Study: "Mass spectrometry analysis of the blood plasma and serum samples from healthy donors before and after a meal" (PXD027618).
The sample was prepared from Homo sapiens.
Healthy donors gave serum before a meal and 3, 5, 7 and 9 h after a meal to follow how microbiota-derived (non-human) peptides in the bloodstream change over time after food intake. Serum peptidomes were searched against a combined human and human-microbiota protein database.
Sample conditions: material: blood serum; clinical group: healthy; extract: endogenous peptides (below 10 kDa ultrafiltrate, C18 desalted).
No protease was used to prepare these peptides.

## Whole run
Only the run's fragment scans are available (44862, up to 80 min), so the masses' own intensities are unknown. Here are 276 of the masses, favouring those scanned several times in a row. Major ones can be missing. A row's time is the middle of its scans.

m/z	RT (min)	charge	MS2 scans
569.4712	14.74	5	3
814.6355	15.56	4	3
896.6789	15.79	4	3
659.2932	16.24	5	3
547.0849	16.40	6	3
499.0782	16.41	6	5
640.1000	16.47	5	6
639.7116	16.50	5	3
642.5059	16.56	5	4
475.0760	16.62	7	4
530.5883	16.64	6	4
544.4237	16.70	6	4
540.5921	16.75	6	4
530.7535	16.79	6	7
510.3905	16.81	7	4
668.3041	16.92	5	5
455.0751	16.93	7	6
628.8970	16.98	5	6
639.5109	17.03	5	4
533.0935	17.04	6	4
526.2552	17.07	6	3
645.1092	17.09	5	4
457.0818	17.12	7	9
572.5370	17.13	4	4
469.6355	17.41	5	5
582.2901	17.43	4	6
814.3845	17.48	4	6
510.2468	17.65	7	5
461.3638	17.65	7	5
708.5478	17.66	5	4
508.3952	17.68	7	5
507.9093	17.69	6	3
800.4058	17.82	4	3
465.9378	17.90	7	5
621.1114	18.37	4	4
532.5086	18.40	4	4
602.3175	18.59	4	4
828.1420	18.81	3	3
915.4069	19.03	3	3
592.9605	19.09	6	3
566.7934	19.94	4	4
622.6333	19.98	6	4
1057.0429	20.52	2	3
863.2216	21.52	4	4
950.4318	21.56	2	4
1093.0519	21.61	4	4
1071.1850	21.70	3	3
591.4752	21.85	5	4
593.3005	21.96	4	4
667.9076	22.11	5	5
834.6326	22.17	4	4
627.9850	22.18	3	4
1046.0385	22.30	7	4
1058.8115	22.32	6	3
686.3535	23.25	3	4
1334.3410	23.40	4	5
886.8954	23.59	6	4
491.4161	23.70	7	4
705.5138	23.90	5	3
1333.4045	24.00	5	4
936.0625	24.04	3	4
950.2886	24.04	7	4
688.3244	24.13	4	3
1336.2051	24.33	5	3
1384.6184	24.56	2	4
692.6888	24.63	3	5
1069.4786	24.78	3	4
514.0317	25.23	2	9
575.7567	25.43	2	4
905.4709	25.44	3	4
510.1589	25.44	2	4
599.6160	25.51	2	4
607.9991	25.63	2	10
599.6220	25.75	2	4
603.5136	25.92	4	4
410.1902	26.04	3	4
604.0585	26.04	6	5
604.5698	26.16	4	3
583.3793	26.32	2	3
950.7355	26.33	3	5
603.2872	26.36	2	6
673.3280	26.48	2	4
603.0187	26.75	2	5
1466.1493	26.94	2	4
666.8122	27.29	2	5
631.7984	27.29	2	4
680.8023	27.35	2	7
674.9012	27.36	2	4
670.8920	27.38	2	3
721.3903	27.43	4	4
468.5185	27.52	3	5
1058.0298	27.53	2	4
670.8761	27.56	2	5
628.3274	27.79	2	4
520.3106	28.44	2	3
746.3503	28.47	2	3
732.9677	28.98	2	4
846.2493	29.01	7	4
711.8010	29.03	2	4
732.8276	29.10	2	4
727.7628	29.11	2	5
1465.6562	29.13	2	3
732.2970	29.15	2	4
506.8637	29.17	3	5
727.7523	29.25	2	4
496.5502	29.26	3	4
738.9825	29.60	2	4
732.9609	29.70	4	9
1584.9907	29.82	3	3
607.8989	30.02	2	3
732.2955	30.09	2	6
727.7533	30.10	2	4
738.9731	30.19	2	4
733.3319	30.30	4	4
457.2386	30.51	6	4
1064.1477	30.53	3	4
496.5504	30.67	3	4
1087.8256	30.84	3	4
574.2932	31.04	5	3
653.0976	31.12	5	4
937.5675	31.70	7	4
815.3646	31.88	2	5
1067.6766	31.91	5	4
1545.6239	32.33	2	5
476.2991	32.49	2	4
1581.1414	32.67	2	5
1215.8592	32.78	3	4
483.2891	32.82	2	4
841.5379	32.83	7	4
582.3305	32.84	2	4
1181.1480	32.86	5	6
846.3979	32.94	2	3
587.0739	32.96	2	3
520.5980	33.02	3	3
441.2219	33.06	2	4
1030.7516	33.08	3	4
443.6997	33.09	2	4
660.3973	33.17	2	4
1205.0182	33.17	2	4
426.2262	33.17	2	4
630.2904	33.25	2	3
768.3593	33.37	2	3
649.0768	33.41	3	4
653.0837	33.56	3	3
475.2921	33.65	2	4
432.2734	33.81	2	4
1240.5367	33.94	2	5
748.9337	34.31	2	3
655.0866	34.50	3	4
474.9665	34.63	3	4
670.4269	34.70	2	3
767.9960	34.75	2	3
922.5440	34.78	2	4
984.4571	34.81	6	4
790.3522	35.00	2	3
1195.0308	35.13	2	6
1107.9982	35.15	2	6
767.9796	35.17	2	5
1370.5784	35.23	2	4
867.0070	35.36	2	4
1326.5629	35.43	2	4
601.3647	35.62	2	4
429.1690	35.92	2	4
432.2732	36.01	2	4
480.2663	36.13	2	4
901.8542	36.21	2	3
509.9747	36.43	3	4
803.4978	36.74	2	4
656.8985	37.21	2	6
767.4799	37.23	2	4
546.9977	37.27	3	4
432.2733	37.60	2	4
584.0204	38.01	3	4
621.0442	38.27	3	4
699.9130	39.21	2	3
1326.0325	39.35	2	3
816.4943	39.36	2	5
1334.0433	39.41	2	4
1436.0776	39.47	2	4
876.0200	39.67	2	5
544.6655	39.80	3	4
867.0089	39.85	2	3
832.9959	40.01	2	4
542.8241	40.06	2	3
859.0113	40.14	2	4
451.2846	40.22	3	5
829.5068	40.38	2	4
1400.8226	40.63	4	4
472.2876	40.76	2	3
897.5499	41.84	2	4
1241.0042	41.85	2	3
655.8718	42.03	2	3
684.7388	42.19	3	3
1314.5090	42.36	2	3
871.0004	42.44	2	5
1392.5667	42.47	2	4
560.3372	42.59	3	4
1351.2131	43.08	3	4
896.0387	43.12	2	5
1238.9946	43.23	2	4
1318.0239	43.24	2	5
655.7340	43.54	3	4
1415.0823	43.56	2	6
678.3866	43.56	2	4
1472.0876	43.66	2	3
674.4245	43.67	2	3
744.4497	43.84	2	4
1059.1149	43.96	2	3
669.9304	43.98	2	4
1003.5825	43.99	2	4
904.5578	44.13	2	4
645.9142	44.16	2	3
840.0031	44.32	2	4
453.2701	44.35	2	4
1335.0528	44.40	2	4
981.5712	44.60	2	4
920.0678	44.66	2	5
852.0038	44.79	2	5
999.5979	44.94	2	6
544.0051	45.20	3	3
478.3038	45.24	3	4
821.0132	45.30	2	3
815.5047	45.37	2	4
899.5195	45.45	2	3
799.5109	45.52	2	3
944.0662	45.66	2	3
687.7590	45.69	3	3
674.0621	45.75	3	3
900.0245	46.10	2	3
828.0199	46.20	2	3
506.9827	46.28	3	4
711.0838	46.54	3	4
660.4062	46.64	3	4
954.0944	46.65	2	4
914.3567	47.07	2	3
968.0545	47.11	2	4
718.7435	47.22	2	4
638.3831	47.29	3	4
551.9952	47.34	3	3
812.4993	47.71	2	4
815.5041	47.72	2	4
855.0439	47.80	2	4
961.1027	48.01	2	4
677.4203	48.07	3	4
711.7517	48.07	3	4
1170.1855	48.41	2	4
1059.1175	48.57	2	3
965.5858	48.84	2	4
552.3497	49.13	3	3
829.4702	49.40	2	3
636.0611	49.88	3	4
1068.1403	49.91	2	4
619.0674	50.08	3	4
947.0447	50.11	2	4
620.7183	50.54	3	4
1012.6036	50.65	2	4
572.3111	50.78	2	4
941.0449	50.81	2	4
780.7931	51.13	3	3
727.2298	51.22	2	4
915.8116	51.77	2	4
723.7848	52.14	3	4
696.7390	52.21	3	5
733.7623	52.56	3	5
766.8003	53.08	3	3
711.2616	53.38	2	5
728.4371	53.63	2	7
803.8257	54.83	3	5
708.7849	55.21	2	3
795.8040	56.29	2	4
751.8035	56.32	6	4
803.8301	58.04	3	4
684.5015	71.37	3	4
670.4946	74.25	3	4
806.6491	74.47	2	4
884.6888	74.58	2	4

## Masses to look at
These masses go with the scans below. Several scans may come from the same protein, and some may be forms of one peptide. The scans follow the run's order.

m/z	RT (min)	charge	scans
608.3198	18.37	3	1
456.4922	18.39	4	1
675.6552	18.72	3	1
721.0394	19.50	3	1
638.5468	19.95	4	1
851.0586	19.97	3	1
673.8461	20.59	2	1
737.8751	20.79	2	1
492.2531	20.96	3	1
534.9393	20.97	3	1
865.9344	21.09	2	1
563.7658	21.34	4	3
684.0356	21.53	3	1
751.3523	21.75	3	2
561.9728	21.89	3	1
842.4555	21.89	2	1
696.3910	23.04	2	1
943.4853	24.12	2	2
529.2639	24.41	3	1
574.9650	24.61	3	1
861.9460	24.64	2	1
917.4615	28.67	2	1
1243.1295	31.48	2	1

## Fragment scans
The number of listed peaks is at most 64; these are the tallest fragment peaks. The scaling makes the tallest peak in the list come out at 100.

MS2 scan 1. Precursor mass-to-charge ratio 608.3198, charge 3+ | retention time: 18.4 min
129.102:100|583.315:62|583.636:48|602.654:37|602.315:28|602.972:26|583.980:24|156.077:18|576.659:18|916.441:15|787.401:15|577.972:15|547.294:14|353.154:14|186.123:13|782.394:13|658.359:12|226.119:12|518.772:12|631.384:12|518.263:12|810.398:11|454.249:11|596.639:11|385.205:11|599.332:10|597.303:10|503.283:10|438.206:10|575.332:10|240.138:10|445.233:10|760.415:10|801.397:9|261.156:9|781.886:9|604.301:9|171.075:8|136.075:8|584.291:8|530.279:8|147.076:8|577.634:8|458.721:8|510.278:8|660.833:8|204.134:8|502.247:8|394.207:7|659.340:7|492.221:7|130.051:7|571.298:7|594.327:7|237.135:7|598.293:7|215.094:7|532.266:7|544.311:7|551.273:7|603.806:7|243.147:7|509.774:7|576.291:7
Ranked matches:
1) [Gln->pyro-Glu]-QVRYKEEFEKNKGKG: confident
Annotation: 136.075 imm Y, 186.123 y(2)-H2O, 204.134 y(2), 261.156 y(3), 385.205 b(6)-H2O²⁺, 394.207 b(6)²⁺, 454.249 y(8)²⁺, 458.721 b(7)²⁺, 503.283 y(5), 509.774 y(9)-H2O²⁺, 510.278 y(9)-H2O²⁺ iso1, 518.772 y(9)²⁺, 530.279 b(4), 532.266 b(8)²⁺, 602.315 precursor-H2O³⁺, 602.654 precursor-NH3³⁺, 631.384 y(6), 658.359 b(5), 660.833 b(10)²⁺, 760.415 y(7), 781.886 b(12)²⁺, 782.394 b(12)²⁺ iso1, 787.401 b(6), 801.397 b(13)-H2O²⁺, 810.398 b(13)²⁺, 916.441 b(7)

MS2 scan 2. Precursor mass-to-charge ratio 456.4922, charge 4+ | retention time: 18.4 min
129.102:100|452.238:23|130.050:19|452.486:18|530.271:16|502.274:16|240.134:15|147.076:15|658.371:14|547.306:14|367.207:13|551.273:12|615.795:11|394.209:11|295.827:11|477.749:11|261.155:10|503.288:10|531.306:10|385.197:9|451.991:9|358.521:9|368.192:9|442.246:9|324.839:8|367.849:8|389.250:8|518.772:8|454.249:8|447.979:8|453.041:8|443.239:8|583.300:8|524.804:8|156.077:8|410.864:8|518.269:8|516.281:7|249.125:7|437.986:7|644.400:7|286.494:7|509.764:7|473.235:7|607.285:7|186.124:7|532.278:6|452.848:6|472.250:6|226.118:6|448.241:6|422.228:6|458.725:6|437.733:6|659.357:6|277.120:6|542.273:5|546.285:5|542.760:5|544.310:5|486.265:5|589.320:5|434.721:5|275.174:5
Same neutral mass as scan 1, in a different charge state and at about the same time. Recurring here: that scan's b(4), b(5), b(6)²⁺, b(7)²⁺, y(3), y(5), y(8)²⁺ and y(9)²⁺.
Ranked matches:
1) [Gln->pyro-Glu]-QVRYKEEFEKNKGKG: confident
Annotation: 186.124 y(2)-H2O, 261.155 y(3), 367.207 b(3), 385.197 b(6)-H2O²⁺, 389.250 y(4), 394.209 b(6)²⁺, 451.991 precursor-H2O⁴⁺, 452.238 precursor-NH3⁴⁺, 452.486 precursor-NH3⁴⁺ iso1, 454.249 y(8)²⁺, 458.725 b(7)²⁺, 486.265 y(5)-NH3, 502.274 a(4), 503.288 y(5), 509.764 y(9)-H2O²⁺, 518.772 y(9)²⁺, 530.271 b(4), 583.300 y(10)²⁺, 658.371 b(5)

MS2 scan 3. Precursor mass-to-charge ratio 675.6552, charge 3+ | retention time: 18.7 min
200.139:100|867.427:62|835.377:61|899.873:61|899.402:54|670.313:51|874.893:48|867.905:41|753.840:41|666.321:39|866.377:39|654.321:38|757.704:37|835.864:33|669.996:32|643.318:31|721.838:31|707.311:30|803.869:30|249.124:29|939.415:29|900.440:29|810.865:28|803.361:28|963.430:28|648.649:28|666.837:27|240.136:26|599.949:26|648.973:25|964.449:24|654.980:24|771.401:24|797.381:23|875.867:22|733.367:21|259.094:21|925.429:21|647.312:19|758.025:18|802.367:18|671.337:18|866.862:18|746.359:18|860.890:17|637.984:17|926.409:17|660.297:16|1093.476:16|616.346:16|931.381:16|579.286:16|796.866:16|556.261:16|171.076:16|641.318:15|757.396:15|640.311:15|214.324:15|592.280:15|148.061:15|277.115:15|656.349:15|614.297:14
Ranked matches:
1) NIKYHEEFEKSRM[Oxidation]GPSG: probable
Annotation: 200.139 a(2), 556.261 y(10)²⁺, 643.318 y(7)-CH4SO, 654.321 precursor-CH4SO³⁺, 656.349 b(5), 707.311 y(7), 721.838 y(13)-CH4SO²⁺, 753.840 y(13)²⁺, 899.402 y(15)²⁺, 964.449 y(9)

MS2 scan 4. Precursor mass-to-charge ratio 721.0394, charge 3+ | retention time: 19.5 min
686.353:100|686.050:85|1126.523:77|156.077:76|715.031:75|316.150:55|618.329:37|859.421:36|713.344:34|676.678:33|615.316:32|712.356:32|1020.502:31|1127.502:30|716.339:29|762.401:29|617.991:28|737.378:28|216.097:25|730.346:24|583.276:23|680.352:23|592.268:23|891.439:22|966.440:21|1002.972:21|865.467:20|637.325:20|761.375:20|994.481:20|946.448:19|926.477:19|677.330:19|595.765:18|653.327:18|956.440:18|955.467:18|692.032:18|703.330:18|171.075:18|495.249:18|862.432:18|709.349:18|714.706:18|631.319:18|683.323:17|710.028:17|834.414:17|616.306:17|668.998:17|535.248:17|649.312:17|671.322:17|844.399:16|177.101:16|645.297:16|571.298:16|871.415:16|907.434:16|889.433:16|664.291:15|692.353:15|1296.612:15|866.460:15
Ranked matches:
1) SQVRYKEEFEKNKGKGFS: probable
Annotation: 216.097 b(2), 495.249 y(5), 571.298 y(10)²⁺, 616.306 b(5)-H2O, 715.031 precursor-H2O³⁺, 737.378 y(7), 761.375 b(12)-NH3²⁺, 862.432 b(14)²⁺, 865.467 y(8), 926.477 b(15)²⁺, 1020.502 b(8), 1296.612 b(10)

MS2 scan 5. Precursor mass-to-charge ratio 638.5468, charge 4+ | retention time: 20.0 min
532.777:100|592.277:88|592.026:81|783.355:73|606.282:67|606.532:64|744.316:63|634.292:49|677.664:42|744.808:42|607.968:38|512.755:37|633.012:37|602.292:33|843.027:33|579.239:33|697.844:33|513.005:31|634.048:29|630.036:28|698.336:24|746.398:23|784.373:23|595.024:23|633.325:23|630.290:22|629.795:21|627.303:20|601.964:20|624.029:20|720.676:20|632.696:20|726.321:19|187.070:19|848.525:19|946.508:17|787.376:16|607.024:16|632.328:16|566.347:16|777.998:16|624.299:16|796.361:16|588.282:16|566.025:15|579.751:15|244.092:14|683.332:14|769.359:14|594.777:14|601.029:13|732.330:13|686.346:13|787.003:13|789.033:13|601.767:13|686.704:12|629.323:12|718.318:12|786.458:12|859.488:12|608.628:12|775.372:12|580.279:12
Ranked matches:
1) GEGMEPERRDSQDGSSYRRPLE: probable
Annotation: 187.070 b(2), 244.092 b(3), 532.777 y(9)²⁺, 592.026 y(20)⁴⁺, 592.277 y(20)⁴⁺ iso1, 607.968 y(15)³⁺, 634.048 precursor-H2O⁴⁺, 634.292 precursor-NH3⁴⁺, 683.332 y(17)³⁺, 697.844 y(12)²⁺, 744.316 b(13)²⁺, 789.033 y(20)³⁺

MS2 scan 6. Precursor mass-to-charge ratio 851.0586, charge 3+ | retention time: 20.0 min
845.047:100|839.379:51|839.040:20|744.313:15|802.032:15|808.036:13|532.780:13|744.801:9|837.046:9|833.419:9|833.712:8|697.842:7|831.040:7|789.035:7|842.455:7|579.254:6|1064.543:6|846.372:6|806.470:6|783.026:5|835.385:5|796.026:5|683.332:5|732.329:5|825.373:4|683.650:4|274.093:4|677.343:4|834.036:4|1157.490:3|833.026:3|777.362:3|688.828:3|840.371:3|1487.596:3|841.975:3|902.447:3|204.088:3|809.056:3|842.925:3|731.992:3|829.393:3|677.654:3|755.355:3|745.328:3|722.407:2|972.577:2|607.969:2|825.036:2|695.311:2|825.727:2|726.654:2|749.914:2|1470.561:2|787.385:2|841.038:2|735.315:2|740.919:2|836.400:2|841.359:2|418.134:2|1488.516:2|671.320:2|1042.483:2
Same neutral mass as scan 5, at another charge and at about the same time. Recurring here: that scan's b(13)²⁺, y(9)²⁺, y(12)²⁺ and y(20)³⁺.
Ranked matches:
1) GEGMEPERRDSQDGSSYRRPLE: possible
Annotation: 532.780 y(9)²⁺, 579.254 b(10)²⁺, 688.828 y(12)-H2O²⁺, 697.842 y(12)²⁺, 735.315 b(13)-H2O²⁺, 744.313 b(13)²⁺, 755.355 y(13)²⁺, 789.035 y(20)³⁺, 845.047 precursor-H2O³⁺, 902.447 y(15)-H2O²⁺, 1042.483 b(9), 1064.543 y(9), 1157.490 b(10), 1487.596 b(13)

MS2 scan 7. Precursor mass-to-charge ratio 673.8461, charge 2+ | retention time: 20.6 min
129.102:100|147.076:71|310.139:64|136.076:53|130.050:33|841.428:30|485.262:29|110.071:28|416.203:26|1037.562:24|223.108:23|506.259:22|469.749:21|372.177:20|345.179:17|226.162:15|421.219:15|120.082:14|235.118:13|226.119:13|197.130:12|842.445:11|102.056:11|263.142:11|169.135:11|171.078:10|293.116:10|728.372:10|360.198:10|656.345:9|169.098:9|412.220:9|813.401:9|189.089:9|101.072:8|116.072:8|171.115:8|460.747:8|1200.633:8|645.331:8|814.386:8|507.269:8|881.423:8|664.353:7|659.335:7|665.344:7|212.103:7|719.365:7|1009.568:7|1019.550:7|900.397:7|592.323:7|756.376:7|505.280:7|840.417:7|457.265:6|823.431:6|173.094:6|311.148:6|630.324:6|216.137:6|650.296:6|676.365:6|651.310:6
Ranked matches:
1) PHHIPTSAPVYQ: confident
Annotation: 101.072 imm Q, 110.071 imm H, 130.050 y(1)-NH3, 136.076 imm Y, 147.076 y(1), 169.098 internal AP, 169.135 internal PV-CO, 171.078 internal TS-H2O, 189.089 internal TS, 197.130 internal PV, 235.118 b(2), 293.116 y(2)-NH3, 310.139 y(2), 372.177 b(3), 412.220 b(8)-H2O²⁺, 421.219 b(8)²⁺, 457.265 a(4), 460.747 b(9)-H2O²⁺, 469.749 b(9)²⁺, 485.262 b(4), 506.259 y(4), 665.344 precursor-NH3²⁺, 823.431 b(8)-H2O, 841.428 b(8), 1019.550 b(10)-H2O, 1037.562 b(10), 1200.633 b(11)

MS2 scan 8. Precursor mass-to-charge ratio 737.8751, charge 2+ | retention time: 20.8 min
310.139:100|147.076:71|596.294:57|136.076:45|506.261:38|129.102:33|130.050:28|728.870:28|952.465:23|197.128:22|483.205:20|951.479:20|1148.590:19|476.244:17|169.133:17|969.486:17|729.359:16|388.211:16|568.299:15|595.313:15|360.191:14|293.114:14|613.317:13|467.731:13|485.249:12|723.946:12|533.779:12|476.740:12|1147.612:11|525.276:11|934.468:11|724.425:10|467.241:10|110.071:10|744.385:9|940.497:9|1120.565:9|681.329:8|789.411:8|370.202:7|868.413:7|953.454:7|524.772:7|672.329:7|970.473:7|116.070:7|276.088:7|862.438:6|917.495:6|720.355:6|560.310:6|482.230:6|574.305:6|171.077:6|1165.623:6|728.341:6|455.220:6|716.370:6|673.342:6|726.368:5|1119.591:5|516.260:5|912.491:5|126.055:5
Compared with scan 7, the neutral mass is about 128.06 Da heavier. Recurring here: scan 7's y(1), y(2) and y(4). Moved by the same mass, divided by the ion's charge: that scan's b(4) to 613.317 (b(5) here), b(8) to 969.486 (b(9) here), b(8)²⁺ to 485.249 (b(9)²⁺ here), b(9)²⁺ to 533.779 (b(10)²⁺ here), b(10) to 1165.623 (b(11) here).
Ranked matches:
1) QPHHIPTSAPVYQ: probable
Annotation: 110.071 imm H, 130.050 y(1)-NH3, 136.076 imm Y, 147.076 y(1), 169.133 internal PV-CO, 197.128 internal PV, 293.114 y(2)-NH3, 310.139 y(2), 360.191 internal PVY, 388.211 internal HHI, 476.244 b(9)-H2O²⁺, 476.740 b(9)-NH3²⁺, 482.230 b(4)-H2O, 483.205 b(4)-NH3, 485.249 b(9)²⁺, 506.261 y(4), 524.772 b(10)-H2O²⁺, 533.779 b(10)²⁺, 574.305 b(11)-H2O²⁺, 595.313 b(5)-H2O, 596.294 b(5)-NH3, 613.317 b(5), 728.870 precursor-H2O²⁺, 729.359 precursor-NH3²⁺, 862.438 y(8), 951.479 b(9)-H2O, 952.465 b(9)-NH3, 969.486 b(9), 1147.612 b(11)-H2O, 1148.590 b(11)-NH3, 1165.623 b(11)

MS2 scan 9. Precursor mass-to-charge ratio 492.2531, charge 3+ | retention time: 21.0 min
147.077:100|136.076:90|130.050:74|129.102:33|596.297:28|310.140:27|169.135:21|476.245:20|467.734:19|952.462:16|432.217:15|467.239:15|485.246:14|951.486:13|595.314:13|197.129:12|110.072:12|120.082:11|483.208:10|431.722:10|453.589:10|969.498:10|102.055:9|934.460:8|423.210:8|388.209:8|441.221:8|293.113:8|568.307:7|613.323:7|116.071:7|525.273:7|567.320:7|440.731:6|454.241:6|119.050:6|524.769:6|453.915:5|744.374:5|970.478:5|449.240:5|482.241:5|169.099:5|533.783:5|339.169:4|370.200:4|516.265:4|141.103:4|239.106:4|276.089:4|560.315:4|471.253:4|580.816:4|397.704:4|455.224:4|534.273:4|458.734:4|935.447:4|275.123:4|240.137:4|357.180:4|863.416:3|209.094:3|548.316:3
Same neutral mass as scan 8, at another charge and at about the same time. The peaks in common include that scan's b(5), b(9), b(9)²⁺, b(10)²⁺, y(1) and y(2).
Ranked matches:
1) QPHHIPTSAPVYQ: probable
Annotation: 110.072 imm H, 130.050 y(1)-NH3, 136.076 imm Y, 141.103 internal AP-CO, 147.077 y(1), 169.099 internal AP, 169.135 internal PV-CO, 197.129 internal PV, 209.094 b(2)-NH3, 275.123 internal HH, 293.113 y(2)-NH3, 310.140 y(2), 357.180 internal PTSA, 388.209 internal HHI, 397.704 b(7)-NH3²⁺, 440.731 b(8)-H2O²⁺, 441.221 b(8)-NH3²⁺, 476.245 b(9)-H2O²⁺, 483.208 b(4)-NH3, 485.246 b(9)²⁺, 524.769 b(10)-H2O²⁺, 525.273 b(10)-H2O²⁺ iso1, 533.783 b(10)²⁺, 595.314 b(5)-H2O, 596.297 b(5)-NH3, 613.323 b(5), 951.486 b(9)-H2O, 952.462 b(9)-NH3, 969.498 b(9)

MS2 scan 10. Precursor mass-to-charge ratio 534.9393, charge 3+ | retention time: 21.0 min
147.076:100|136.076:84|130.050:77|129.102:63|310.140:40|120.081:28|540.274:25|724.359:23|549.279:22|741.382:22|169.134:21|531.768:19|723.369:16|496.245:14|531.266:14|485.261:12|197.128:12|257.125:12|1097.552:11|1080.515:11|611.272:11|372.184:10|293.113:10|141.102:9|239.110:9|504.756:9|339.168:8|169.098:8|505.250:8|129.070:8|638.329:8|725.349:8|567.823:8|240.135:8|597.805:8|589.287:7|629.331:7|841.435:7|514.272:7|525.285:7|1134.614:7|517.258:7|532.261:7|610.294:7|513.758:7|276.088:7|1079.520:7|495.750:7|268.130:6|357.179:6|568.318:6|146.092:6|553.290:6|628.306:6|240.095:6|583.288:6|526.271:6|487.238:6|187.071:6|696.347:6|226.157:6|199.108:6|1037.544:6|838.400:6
Compared with scan 9, this peptide measures about 128.06 Da heavier. Shared peaks include scan 9's y(1) and y(2). Shifted by that mass, divided by the ion's charge: that scan's b(5) to 741.382 (b(6) here), b(9) to 1097.552 (b(10) here), b(9)²⁺ to 549.279 (b(10)²⁺ here), b(10)²⁺ to 597.805 (b(11)²⁺ here).
Ranked matches:
1) QQPHHIPTSAPVYQ: confident
Annotation: 130.050 y(1)-NH3, 136.076 imm Y, 141.102 internal AP-CO, 147.076 y(1), 169.098 internal AP, 169.134 internal PV-CO, 197.128 internal PV, 199.108 internal PT, 240.095 b(2)-NH3, 257.125 b(2), 293.113 y(2)-NH3, 310.140 y(2), 357.179 internal PTSA, 485.261 internal PHHI, 504.756 b(9)-H2O²⁺, 505.250 b(9)-NH3²⁺, 513.758 b(9)²⁺, 540.274 b(10)-H2O²⁺, 549.279 b(10)²⁺, 589.287 b(11)-NH3²⁺, 597.805 b(11)²⁺, 610.294 b(5)-H2O, 611.272 b(5)-NH3, 638.329 b(12)-H2O²⁺, 723.369 b(6)-H2O, 724.359 b(6)-NH3, 741.382 b(6), 1080.515 b(10)-NH3, 1097.552 b(10)

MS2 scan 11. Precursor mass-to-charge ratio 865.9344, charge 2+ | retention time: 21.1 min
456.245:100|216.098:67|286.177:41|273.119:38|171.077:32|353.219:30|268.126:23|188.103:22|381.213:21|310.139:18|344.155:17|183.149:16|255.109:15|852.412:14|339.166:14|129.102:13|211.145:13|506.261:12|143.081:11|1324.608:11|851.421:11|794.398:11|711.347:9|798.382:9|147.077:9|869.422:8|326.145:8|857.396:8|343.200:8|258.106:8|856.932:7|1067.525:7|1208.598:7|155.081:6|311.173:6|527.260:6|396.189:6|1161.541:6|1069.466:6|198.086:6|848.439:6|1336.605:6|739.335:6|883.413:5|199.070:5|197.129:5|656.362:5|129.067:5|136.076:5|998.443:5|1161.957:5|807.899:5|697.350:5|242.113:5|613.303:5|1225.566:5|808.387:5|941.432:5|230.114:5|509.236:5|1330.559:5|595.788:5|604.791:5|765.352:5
Compared with scan 10, the neutral mass is about 128.06 Da heavier. Recurring here: that scan's y(1) and y(2). Shifted by that mass, divided by the ion's charge: scan 10's b(6) to 869.422 (b(7) here), b(10)²⁺ to 613.303 (b(11)²⁺ here).
Ranked matches:
1) QQQPHHIPTSAPVYQ: probable
Annotation: 129.067 y(1)-H2O, 136.076 imm Y, 147.077 y(1), 310.139 y(2), 506.261 y(4), 604.791 b(11)-NH3²⁺, 613.303 b(11)²⁺, 739.335 b(6)-NH3, 851.421 b(7)-H2O, 852.412 b(7)-NH3, 856.932 precursor-H2O²⁺, 869.422 b(7), 1067.525 b(9), 1208.598 b(11)-NH3

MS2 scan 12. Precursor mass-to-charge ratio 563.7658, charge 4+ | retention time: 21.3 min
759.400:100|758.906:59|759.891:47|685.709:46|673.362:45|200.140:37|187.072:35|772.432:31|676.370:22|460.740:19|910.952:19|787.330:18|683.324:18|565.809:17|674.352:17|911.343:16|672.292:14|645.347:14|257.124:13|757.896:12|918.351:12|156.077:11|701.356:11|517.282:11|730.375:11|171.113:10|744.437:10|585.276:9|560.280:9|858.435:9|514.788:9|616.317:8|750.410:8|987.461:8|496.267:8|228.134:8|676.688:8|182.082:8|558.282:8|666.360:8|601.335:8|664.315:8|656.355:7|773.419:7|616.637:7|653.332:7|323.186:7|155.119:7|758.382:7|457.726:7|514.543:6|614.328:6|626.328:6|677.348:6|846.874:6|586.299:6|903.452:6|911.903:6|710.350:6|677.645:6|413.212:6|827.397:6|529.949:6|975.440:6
Ranked matches:
1) NIKYHEEFEKSRMGPSGGEG: probable
Annotation: 187.072 y(2)-H2O, 200.140 a(2), 228.134 b(2), 457.726 b(7)²⁺, 656.355 b(5), 664.315 b(17)³⁺, 683.324 b(18)³⁺, 987.461 b(17)-NH3²⁺

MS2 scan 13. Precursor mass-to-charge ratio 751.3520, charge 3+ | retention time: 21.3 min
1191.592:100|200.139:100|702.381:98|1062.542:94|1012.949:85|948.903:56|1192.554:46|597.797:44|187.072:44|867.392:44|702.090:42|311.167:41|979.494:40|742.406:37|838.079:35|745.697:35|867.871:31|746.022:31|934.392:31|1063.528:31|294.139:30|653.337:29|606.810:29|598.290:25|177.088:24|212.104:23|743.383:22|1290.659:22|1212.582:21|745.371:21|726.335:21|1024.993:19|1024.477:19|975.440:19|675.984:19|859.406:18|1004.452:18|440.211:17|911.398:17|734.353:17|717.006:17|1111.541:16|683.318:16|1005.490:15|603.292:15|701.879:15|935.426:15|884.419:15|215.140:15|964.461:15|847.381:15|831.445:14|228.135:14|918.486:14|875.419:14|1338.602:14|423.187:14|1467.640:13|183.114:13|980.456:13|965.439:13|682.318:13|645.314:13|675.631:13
Compared with scan 3, the neutral mass is about 227.09 Da heavier. Moved by the same mass, divided by the ion's charge: scan 3's y(7) to 934.392 (y(10) here), y(13)²⁺ to 867.392 (y(16)²⁺ here), y(15)²⁺ to 1012.949 (y(18)²⁺ here).
Ranked matches:
1) NIKYHEEFEKSRMGPSGGEG: probable
Annotation: 187.072 y(2)-H2O, 200.139 a(2), 228.135 b(2), 847.381 y(9), 867.392 y(16)²⁺, 875.419 b(14)²⁺, 934.392 y(10), 948.903 y(17)²⁺, 1004.452 y(18)-NH3²⁺, 1012.949 y(18)²⁺, 1024.477 b(18)²⁺, 1338.602 y(13), 1467.640 y(14)

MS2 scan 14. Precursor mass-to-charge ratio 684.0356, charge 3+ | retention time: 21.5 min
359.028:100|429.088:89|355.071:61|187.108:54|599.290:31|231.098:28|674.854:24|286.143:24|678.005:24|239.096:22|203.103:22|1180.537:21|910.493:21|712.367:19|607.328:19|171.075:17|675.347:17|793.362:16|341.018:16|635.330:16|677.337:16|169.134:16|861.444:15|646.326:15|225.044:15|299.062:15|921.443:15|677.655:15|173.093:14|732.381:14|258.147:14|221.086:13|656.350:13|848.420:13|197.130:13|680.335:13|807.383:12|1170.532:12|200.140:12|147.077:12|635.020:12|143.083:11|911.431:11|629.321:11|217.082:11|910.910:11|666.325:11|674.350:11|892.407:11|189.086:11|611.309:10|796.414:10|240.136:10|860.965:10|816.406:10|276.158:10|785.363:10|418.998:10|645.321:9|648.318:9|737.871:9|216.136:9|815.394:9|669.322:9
Ranked matches:
1) TEVEKIKTTVKESATEEK: probable
Annotation: 203.103 y(3)²⁺, 231.098 b(2), 258.147 y(2)-H2O, 276.158 y(2), 793.362 y(7), 860.965 y(15)²⁺, 910.493 y(16)²⁺, 921.443 y(8)

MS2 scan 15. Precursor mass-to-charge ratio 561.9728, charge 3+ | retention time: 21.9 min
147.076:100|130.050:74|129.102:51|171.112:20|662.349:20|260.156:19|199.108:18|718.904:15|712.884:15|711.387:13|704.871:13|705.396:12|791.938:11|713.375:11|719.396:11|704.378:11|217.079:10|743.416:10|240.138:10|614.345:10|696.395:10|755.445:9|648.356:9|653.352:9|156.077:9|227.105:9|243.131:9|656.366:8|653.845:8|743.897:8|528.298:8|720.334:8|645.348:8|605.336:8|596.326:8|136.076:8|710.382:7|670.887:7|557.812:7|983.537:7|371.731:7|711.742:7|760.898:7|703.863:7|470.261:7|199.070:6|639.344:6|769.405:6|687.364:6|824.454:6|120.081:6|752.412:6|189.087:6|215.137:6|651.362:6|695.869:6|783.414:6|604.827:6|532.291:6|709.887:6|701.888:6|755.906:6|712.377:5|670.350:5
Ranked matches:
1) TPENLRLKQQSELQ: confident
Annotation: 130.050 y(1)-NH3, 147.076 y(1), 171.112 a(2), 199.108 b(2), 227.105 internal PE, 243.131 y(2)-NH3, 260.156 y(2), 532.291 b(9)-NH3²⁺, 596.326 b(10)-NH3²⁺, 639.344 b(11)-H2O²⁺, 648.356 b(11)²⁺, 703.863 b(12)-H2O²⁺, 704.378 b(12)-NH3²⁺, 711.387 b(6), 712.884 b(12)²⁺, 743.416 y(12)²⁺, 760.898 b(13)-NH3²⁺, 769.405 b(13)²⁺, 783.414 y(13)-NH3²⁺, 791.938 y(13)²⁺, 824.454 b(7)

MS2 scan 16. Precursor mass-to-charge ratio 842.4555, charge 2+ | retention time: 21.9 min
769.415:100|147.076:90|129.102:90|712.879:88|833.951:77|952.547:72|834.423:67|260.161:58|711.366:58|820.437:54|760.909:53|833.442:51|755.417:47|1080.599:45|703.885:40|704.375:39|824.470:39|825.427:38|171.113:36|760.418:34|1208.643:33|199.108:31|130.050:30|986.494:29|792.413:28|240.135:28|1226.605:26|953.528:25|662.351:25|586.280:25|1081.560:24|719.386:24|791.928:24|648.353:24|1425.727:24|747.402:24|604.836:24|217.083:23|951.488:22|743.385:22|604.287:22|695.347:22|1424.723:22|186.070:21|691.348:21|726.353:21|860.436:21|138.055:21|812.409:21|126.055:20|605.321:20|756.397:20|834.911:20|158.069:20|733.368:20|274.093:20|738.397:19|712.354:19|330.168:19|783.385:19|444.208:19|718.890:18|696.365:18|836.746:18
Same neutral mass as scan 15, at another charge and at about the same time. The peaks in common include scan 15's b(2), b(7), b(11)²⁺, b(12)²⁺, b(13)²⁺, y(1), y(2) and y(13)²⁺.
Ranked matches:
1) TPENLRLKQQSELQ: confident
Annotation: 130.050 y(1)-NH3, 147.076 y(1), 171.113 a(2), 199.108 b(2), 260.161 y(2), 586.280 y(5)-H2O, 604.287 y(5), 604.836 b(10)²⁺, 648.353 b(11)²⁺, 703.885 b(12)-H2O²⁺, 704.375 b(12)-NH3²⁺, 711.366 b(6), 712.879 b(12)²⁺, 743.385 y(12)²⁺, 760.418 b(13)-H2O²⁺, 760.909 b(13)-NH3²⁺, 769.415 b(13)²⁺, 791.928 y(13)²⁺, 824.470 b(7), 833.442 precursor-H2O²⁺, 833.951 precursor-NH3²⁺, 860.436 y(7), 952.547 b(8), 1080.599 b(9), 1208.643 b(10), 1424.723 b(12), 1425.727 b(12) iso1

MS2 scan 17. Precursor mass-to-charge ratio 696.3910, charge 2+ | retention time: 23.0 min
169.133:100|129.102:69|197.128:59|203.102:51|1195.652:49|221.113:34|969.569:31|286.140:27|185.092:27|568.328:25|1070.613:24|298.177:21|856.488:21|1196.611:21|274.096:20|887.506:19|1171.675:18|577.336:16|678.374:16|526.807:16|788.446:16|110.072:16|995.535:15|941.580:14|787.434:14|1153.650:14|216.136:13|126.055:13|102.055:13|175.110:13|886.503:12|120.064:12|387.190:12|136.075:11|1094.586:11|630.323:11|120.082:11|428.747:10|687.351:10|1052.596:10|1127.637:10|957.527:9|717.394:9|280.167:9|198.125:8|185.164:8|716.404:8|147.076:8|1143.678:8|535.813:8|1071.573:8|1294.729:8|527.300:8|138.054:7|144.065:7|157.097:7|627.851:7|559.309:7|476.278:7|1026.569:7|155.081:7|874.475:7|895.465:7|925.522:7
Ranked matches:
1) PVTVTRTTITTTT: confident
Annotation: 102.055 y(1)-H2O, 120.064 y(1), 169.133 a(2), 197.128 b(2), 203.102 y(2)-H2O, 221.113 y(2), 280.167 b(3)-H2O, 298.177 b(3), 428.747 b(8)²⁺, 476.278 b(9)-H2O²⁺, 526.807 b(10)-H2O²⁺, 527.300 b(10)-NH3²⁺, 535.813 b(10)²⁺, 577.336 b(11)-H2O²⁺, 627.851 b(12)-H2O²⁺, 856.488 b(8), 941.580 a(9), 969.569 b(9), 995.535 y(9), 1052.596 b(10)-H2O, 1070.613 b(10), 1143.678 a(11), 1153.650 b(11)-H2O, 1171.675 b(11), 1195.652 y(11), 1294.729 y(12)

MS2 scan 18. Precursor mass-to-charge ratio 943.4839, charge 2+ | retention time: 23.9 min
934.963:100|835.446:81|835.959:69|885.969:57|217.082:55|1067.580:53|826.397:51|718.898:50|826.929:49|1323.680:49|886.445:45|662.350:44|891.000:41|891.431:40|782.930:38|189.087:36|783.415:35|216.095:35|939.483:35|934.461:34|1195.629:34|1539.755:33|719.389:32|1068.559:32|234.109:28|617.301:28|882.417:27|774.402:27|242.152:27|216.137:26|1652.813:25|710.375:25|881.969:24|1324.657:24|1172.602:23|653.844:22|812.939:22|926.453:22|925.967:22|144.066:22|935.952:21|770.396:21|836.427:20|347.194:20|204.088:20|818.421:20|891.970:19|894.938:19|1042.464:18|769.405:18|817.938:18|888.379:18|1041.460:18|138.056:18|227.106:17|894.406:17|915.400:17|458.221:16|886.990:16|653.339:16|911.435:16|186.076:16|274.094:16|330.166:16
Ranked matches:
1) DTPENLRLKQQSELQS: confident
Annotation: 189.087 a(2), 216.095 y(2)-H2O, 217.082 b(2), 234.109 y(2), 330.166 y(3)-NH3, 347.194 y(3), 458.221 y(4)-H2O, 653.339 b(11)-H2O²⁺, 653.844 b(11)-NH3²⁺, 662.350 b(11)²⁺, 770.396 b(13)²⁺, 817.938 b(14)-H2O²⁺, 818.421 b(14)-NH3²⁺, 826.397 b(7), 826.929 b(14)²⁺, 835.446 y(14)²⁺, 881.969 b(15)-H2O²⁺, 885.969 y(15)²⁺, 934.461 precursor-H2O²⁺, 934.963 precursor-NH3²⁺, 939.483 b(8), 1067.580 b(9), 1195.629 b(10), 1323.680 b(11), 1539.755 b(13)

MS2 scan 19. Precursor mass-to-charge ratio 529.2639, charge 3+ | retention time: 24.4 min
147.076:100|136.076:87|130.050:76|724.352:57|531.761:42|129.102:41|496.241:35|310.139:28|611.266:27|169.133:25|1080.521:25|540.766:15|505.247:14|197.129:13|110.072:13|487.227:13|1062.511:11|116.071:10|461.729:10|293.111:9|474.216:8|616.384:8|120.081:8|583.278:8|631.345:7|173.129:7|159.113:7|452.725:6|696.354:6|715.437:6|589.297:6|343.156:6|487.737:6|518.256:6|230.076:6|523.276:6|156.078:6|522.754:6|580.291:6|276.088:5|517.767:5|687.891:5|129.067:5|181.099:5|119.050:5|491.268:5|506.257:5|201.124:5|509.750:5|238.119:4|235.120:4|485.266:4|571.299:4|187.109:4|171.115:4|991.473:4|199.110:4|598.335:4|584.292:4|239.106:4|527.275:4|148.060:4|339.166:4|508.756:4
Against scan 10, the neutral mass is about 17.03 Da lighter. Shared peaks include scan 10's y(1) and y(2). Moved by the same mass, divided by the ion's charge: scan 10's b(6) to 724.352, b(9)²⁺ to 505.247, b(10) to 1080.521, b(10)²⁺ to 540.766, b(11)²⁺ to 589.297.
Ranked matches:
1) [Gln->pyro-Glu]-QQPHHIPTSAPVYQ: confident
Annotation: 110.072 imm H, 129.067 y(1)-H2O, 130.050 y(1)-NH3, 136.076 imm Y, 147.076 y(1), 169.133 internal PV-CO, 181.099 internal PT-H2O, 197.129 internal PV, 199.110 internal PT, 235.120 internal PH, 293.111 y(2)-NH3, 310.139 y(2), 452.725 b(8)-H2O²⁺, 461.729 b(8)²⁺, 474.216 b(4), 496.241 b(9)-H2O²⁺, 505.247 b(9)²⁺, 506.257 y(4), 531.761 b(10)-H2O²⁺, 540.766 b(10)²⁺, 580.291 b(11)-H2O²⁺, 589.297 b(11)²⁺, 611.266 b(5), 696.354 a(6), 724.352 b(6), 991.473 b(9)-H2O, 1062.511 b(10)-H2O, 1080.521 b(10)

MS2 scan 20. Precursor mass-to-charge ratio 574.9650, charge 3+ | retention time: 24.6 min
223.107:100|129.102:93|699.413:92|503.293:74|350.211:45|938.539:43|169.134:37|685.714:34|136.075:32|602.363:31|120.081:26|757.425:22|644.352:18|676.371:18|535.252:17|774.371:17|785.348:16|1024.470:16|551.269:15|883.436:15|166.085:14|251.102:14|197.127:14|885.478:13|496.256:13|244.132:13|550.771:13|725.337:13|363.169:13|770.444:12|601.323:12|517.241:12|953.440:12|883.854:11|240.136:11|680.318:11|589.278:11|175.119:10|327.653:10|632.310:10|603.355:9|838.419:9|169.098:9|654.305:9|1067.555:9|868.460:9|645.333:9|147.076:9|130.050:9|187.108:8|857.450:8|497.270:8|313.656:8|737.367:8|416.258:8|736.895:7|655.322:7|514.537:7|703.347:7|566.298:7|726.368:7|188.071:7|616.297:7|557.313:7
Ranked matches:
1) SYGGYKEPAAPVSIQR: confident
Annotation: 136.075 imm Y, 169.098 internal PA, 169.134 internal PV-CO, 175.119 y(1), 187.108 internal VS, 197.127 internal PV, 223.107 a(2), 240.136 internal PAA, 251.102 b(2), 350.211 y(6)²⁺, 416.258 y(3), 503.293 y(4), 602.363 y(5), 699.413 y(6), 736.895 y(14)²⁺, 770.444 y(7), 785.348 b(7), 938.539 y(9), 953.440 b(9), 1024.470 b(10)

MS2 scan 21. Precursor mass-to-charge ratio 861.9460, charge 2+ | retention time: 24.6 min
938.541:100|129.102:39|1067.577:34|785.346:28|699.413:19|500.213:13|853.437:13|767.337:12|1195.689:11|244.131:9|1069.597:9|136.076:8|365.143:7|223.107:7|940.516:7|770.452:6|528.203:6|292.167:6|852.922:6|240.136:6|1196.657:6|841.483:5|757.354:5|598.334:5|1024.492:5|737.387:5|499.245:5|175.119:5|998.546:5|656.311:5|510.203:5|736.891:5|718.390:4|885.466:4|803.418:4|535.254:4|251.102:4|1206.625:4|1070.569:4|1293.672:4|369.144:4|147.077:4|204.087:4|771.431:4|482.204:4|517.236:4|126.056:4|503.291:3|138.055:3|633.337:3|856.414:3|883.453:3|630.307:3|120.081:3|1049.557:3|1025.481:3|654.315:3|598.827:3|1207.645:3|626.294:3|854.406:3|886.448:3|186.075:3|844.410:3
Same neutral mass as scan 20, at another charge and at about the same time. Shared peaks include scan 20's b(7), b(10), y(1), y(4), y(6), y(7), y(9) and y(14)²⁺.
Ranked matches:
1) SYGGYKEPAAPVSIQR: confident
Annotation: 136.076 imm Y, 175.119 y(1), 223.107 a(2), 251.102 b(2), 292.167 internal YK, 365.143 b(4), 500.213 a(5), 503.291 y(4), 510.203 b(5)-H2O, 528.203 b(5), 598.334 y(11)²⁺, 654.315 b(13)²⁺, 656.311 b(6), 699.413 y(6), 736.891 y(14)²⁺, 737.387 y(14)²⁺ iso1, 757.354 a(7), 767.337 b(7)-H2O, 770.452 y(7), 785.346 b(7), 841.483 y(8), 853.437 precursor-NH3²⁺, 938.541 y(9), 1024.492 b(10), 1049.557 y(10)-H2O, 1067.577 y(10), 1195.689 y(11)

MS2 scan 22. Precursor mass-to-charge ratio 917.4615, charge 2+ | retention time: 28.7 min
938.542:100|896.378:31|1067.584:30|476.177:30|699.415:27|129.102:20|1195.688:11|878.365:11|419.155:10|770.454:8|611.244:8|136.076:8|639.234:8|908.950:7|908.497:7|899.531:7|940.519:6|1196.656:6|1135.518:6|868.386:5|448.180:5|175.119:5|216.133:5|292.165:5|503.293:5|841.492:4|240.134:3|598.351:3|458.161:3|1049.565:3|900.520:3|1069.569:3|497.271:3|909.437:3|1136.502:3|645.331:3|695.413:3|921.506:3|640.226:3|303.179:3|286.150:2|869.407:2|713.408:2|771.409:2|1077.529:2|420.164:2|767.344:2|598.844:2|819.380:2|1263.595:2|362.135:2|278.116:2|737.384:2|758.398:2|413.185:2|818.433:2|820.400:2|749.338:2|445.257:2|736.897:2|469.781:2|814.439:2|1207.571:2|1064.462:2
Against scan 21, the neutral mass is about 111.03 Da heavier. The peaks in common include scan 21's y(4), y(6), y(7), y(8), y(9), y(10), y(11) and y(14)²⁺. Shifted by that mass: scan 21's b(2) to 362.135 (b(3) here), b(4) to 476.177 (b(5) here), b(5) to 639.234 (b(6) here), b(6) to 767.344 (b(7) here), b(7) to 896.378 (b(8) here).
Ranked matches:
1) [Gln->pyro-Glu]-QSYGGYKEPAAPVSIQR: confident
Annotation: 136.076 imm Y, 175.119 y(1), 240.134 internal PAA, 278.116 internal YGG, 286.150 y(2)-NH3, 292.165 internal YK, 303.179 y(2), 362.135 b(3), 419.155 b(4), 458.161 b(5)-H2O, 469.781 y(9)²⁺, 476.177 b(5), 503.293 y(4), 598.351 y(11)²⁺, 611.244 a(6), 639.234 b(6), 699.415 y(6), 736.897 y(14)²⁺, 749.338 b(7)-H2O, 767.344 b(7), 770.454 y(7), 818.433 y(15)²⁺, 841.492 y(8), 868.386 a(8), 878.365 b(8)-H2O, 896.378 b(8), 908.950 precursor-NH3²⁺, 921.506 y(9)-NH3, 938.542 y(9), 1049.565 y(10)-H2O, 1064.462 b(10), 1067.584 y(10), 1135.518 b(11), 1195.688 y(11)

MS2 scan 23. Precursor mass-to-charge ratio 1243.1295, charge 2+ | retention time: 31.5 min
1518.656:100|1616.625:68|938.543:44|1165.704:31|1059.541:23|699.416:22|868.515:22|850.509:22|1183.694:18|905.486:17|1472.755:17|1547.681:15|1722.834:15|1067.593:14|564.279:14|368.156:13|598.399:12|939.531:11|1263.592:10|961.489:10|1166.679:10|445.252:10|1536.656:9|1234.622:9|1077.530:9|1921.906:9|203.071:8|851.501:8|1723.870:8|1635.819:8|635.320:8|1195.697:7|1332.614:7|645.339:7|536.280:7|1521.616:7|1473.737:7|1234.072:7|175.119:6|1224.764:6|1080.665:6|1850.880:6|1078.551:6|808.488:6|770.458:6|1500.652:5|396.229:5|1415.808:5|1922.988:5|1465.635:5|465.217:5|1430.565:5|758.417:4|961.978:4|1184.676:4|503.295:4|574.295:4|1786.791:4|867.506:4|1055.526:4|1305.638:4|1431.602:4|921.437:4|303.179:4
Relative to scan 22, the neutral mass is about 651.34 Da heavier. The peaks in common include scan 22's y(1), y(2), y(4), y(6), y(7), y(9), y(10) and y(11).
Ranked matches:
1) [Gln->pyro-Glu]-QQQPVAQSYGGYKEPAAPVSIQR: confident
Annotation: 175.119 y(1), 303.179 y(2), 368.156 b(3), 465.217 b(4), 503.295 y(4), 564.279 b(5), 635.320 b(6), 699.416 y(6), 770.458 y(7), 938.543 y(9), 961.489 y(18)²⁺, 1059.541 y(20)²⁺, 1067.593 y(10), 1195.697 y(11), 1234.622 precursor-NH3²⁺, 1635.819 y(15)

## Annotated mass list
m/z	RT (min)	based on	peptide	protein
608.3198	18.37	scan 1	[Gln->pyro-Glu]-QVRYKEEFEKNKGKG	LASP1
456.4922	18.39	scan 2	[Gln->pyro-Glu]-QVRYKEEFEKNKGKG	LASP1
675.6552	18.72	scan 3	NIKYHEEFEKSRM[Oxidation]GPSG	LASP1
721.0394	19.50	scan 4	SQVRYKEEFEKNKGKGFS	LASP1
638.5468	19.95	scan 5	GEGMEPERRDSQDGSSYRRPLE	LASP1
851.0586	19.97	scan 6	GEGMEPERRDSQDGSSYRRPLE (uncertain)	LASP1, if the peptide is right
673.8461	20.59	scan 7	PHHIPTSAPVYQ	LASP1
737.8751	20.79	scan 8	QPHHIPTSAPVYQ	LASP1
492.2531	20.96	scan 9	QPHHIPTSAPVYQ	LASP1
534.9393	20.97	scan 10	QQPHHIPTSAPVYQ	LASP1
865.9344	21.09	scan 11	QQQPHHIPTSAPVYQ	LASP1
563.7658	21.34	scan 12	NIKYHEEFEKSRMGPSGGEG	LASP1
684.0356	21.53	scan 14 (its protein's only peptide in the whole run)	TEVEKIKTTVKESATEEK	DCTN2 (rests on one peptide)
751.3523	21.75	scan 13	NIKYHEEFEKSRMGPSGGEG	LASP1
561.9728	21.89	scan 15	TPENLRLKQQSELQ	LASP1
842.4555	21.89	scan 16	TPENLRLKQQSELQ	LASP1
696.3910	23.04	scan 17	PVTVTRTTITTTT	MYADM
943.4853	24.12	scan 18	DTPENLRLKQQSELQS	LASP1
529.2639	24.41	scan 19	[Gln->pyro-Glu]-QQPHHIPTSAPVYQ	LASP1
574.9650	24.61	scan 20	SYGGYKEPAAPVSIQR	LASP1
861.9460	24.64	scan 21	SYGGYKEPAAPVSIQR	LASP1
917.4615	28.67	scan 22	[Gln->pyro-Glu]-QSYGGYKEPAAPVSIQR	LASP1
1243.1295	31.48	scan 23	[Gln->pyro-Glu]-QQQPVAQSYGGYKEPAAPVSIQR	LASP1

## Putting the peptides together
- Scans 1, 2, 3, 4, 5, 7, 8, 9, 10, 11, 12, 13, 15, 16, 18, 19, 20, 21, 22 and 23: 14 peptides of LIM and SH3 domain protein 1 (LASP1, Q14847). These scans cover residues 67-99, 119-172 and 175-197 of its 261 residues. Scan 6 may belong here too.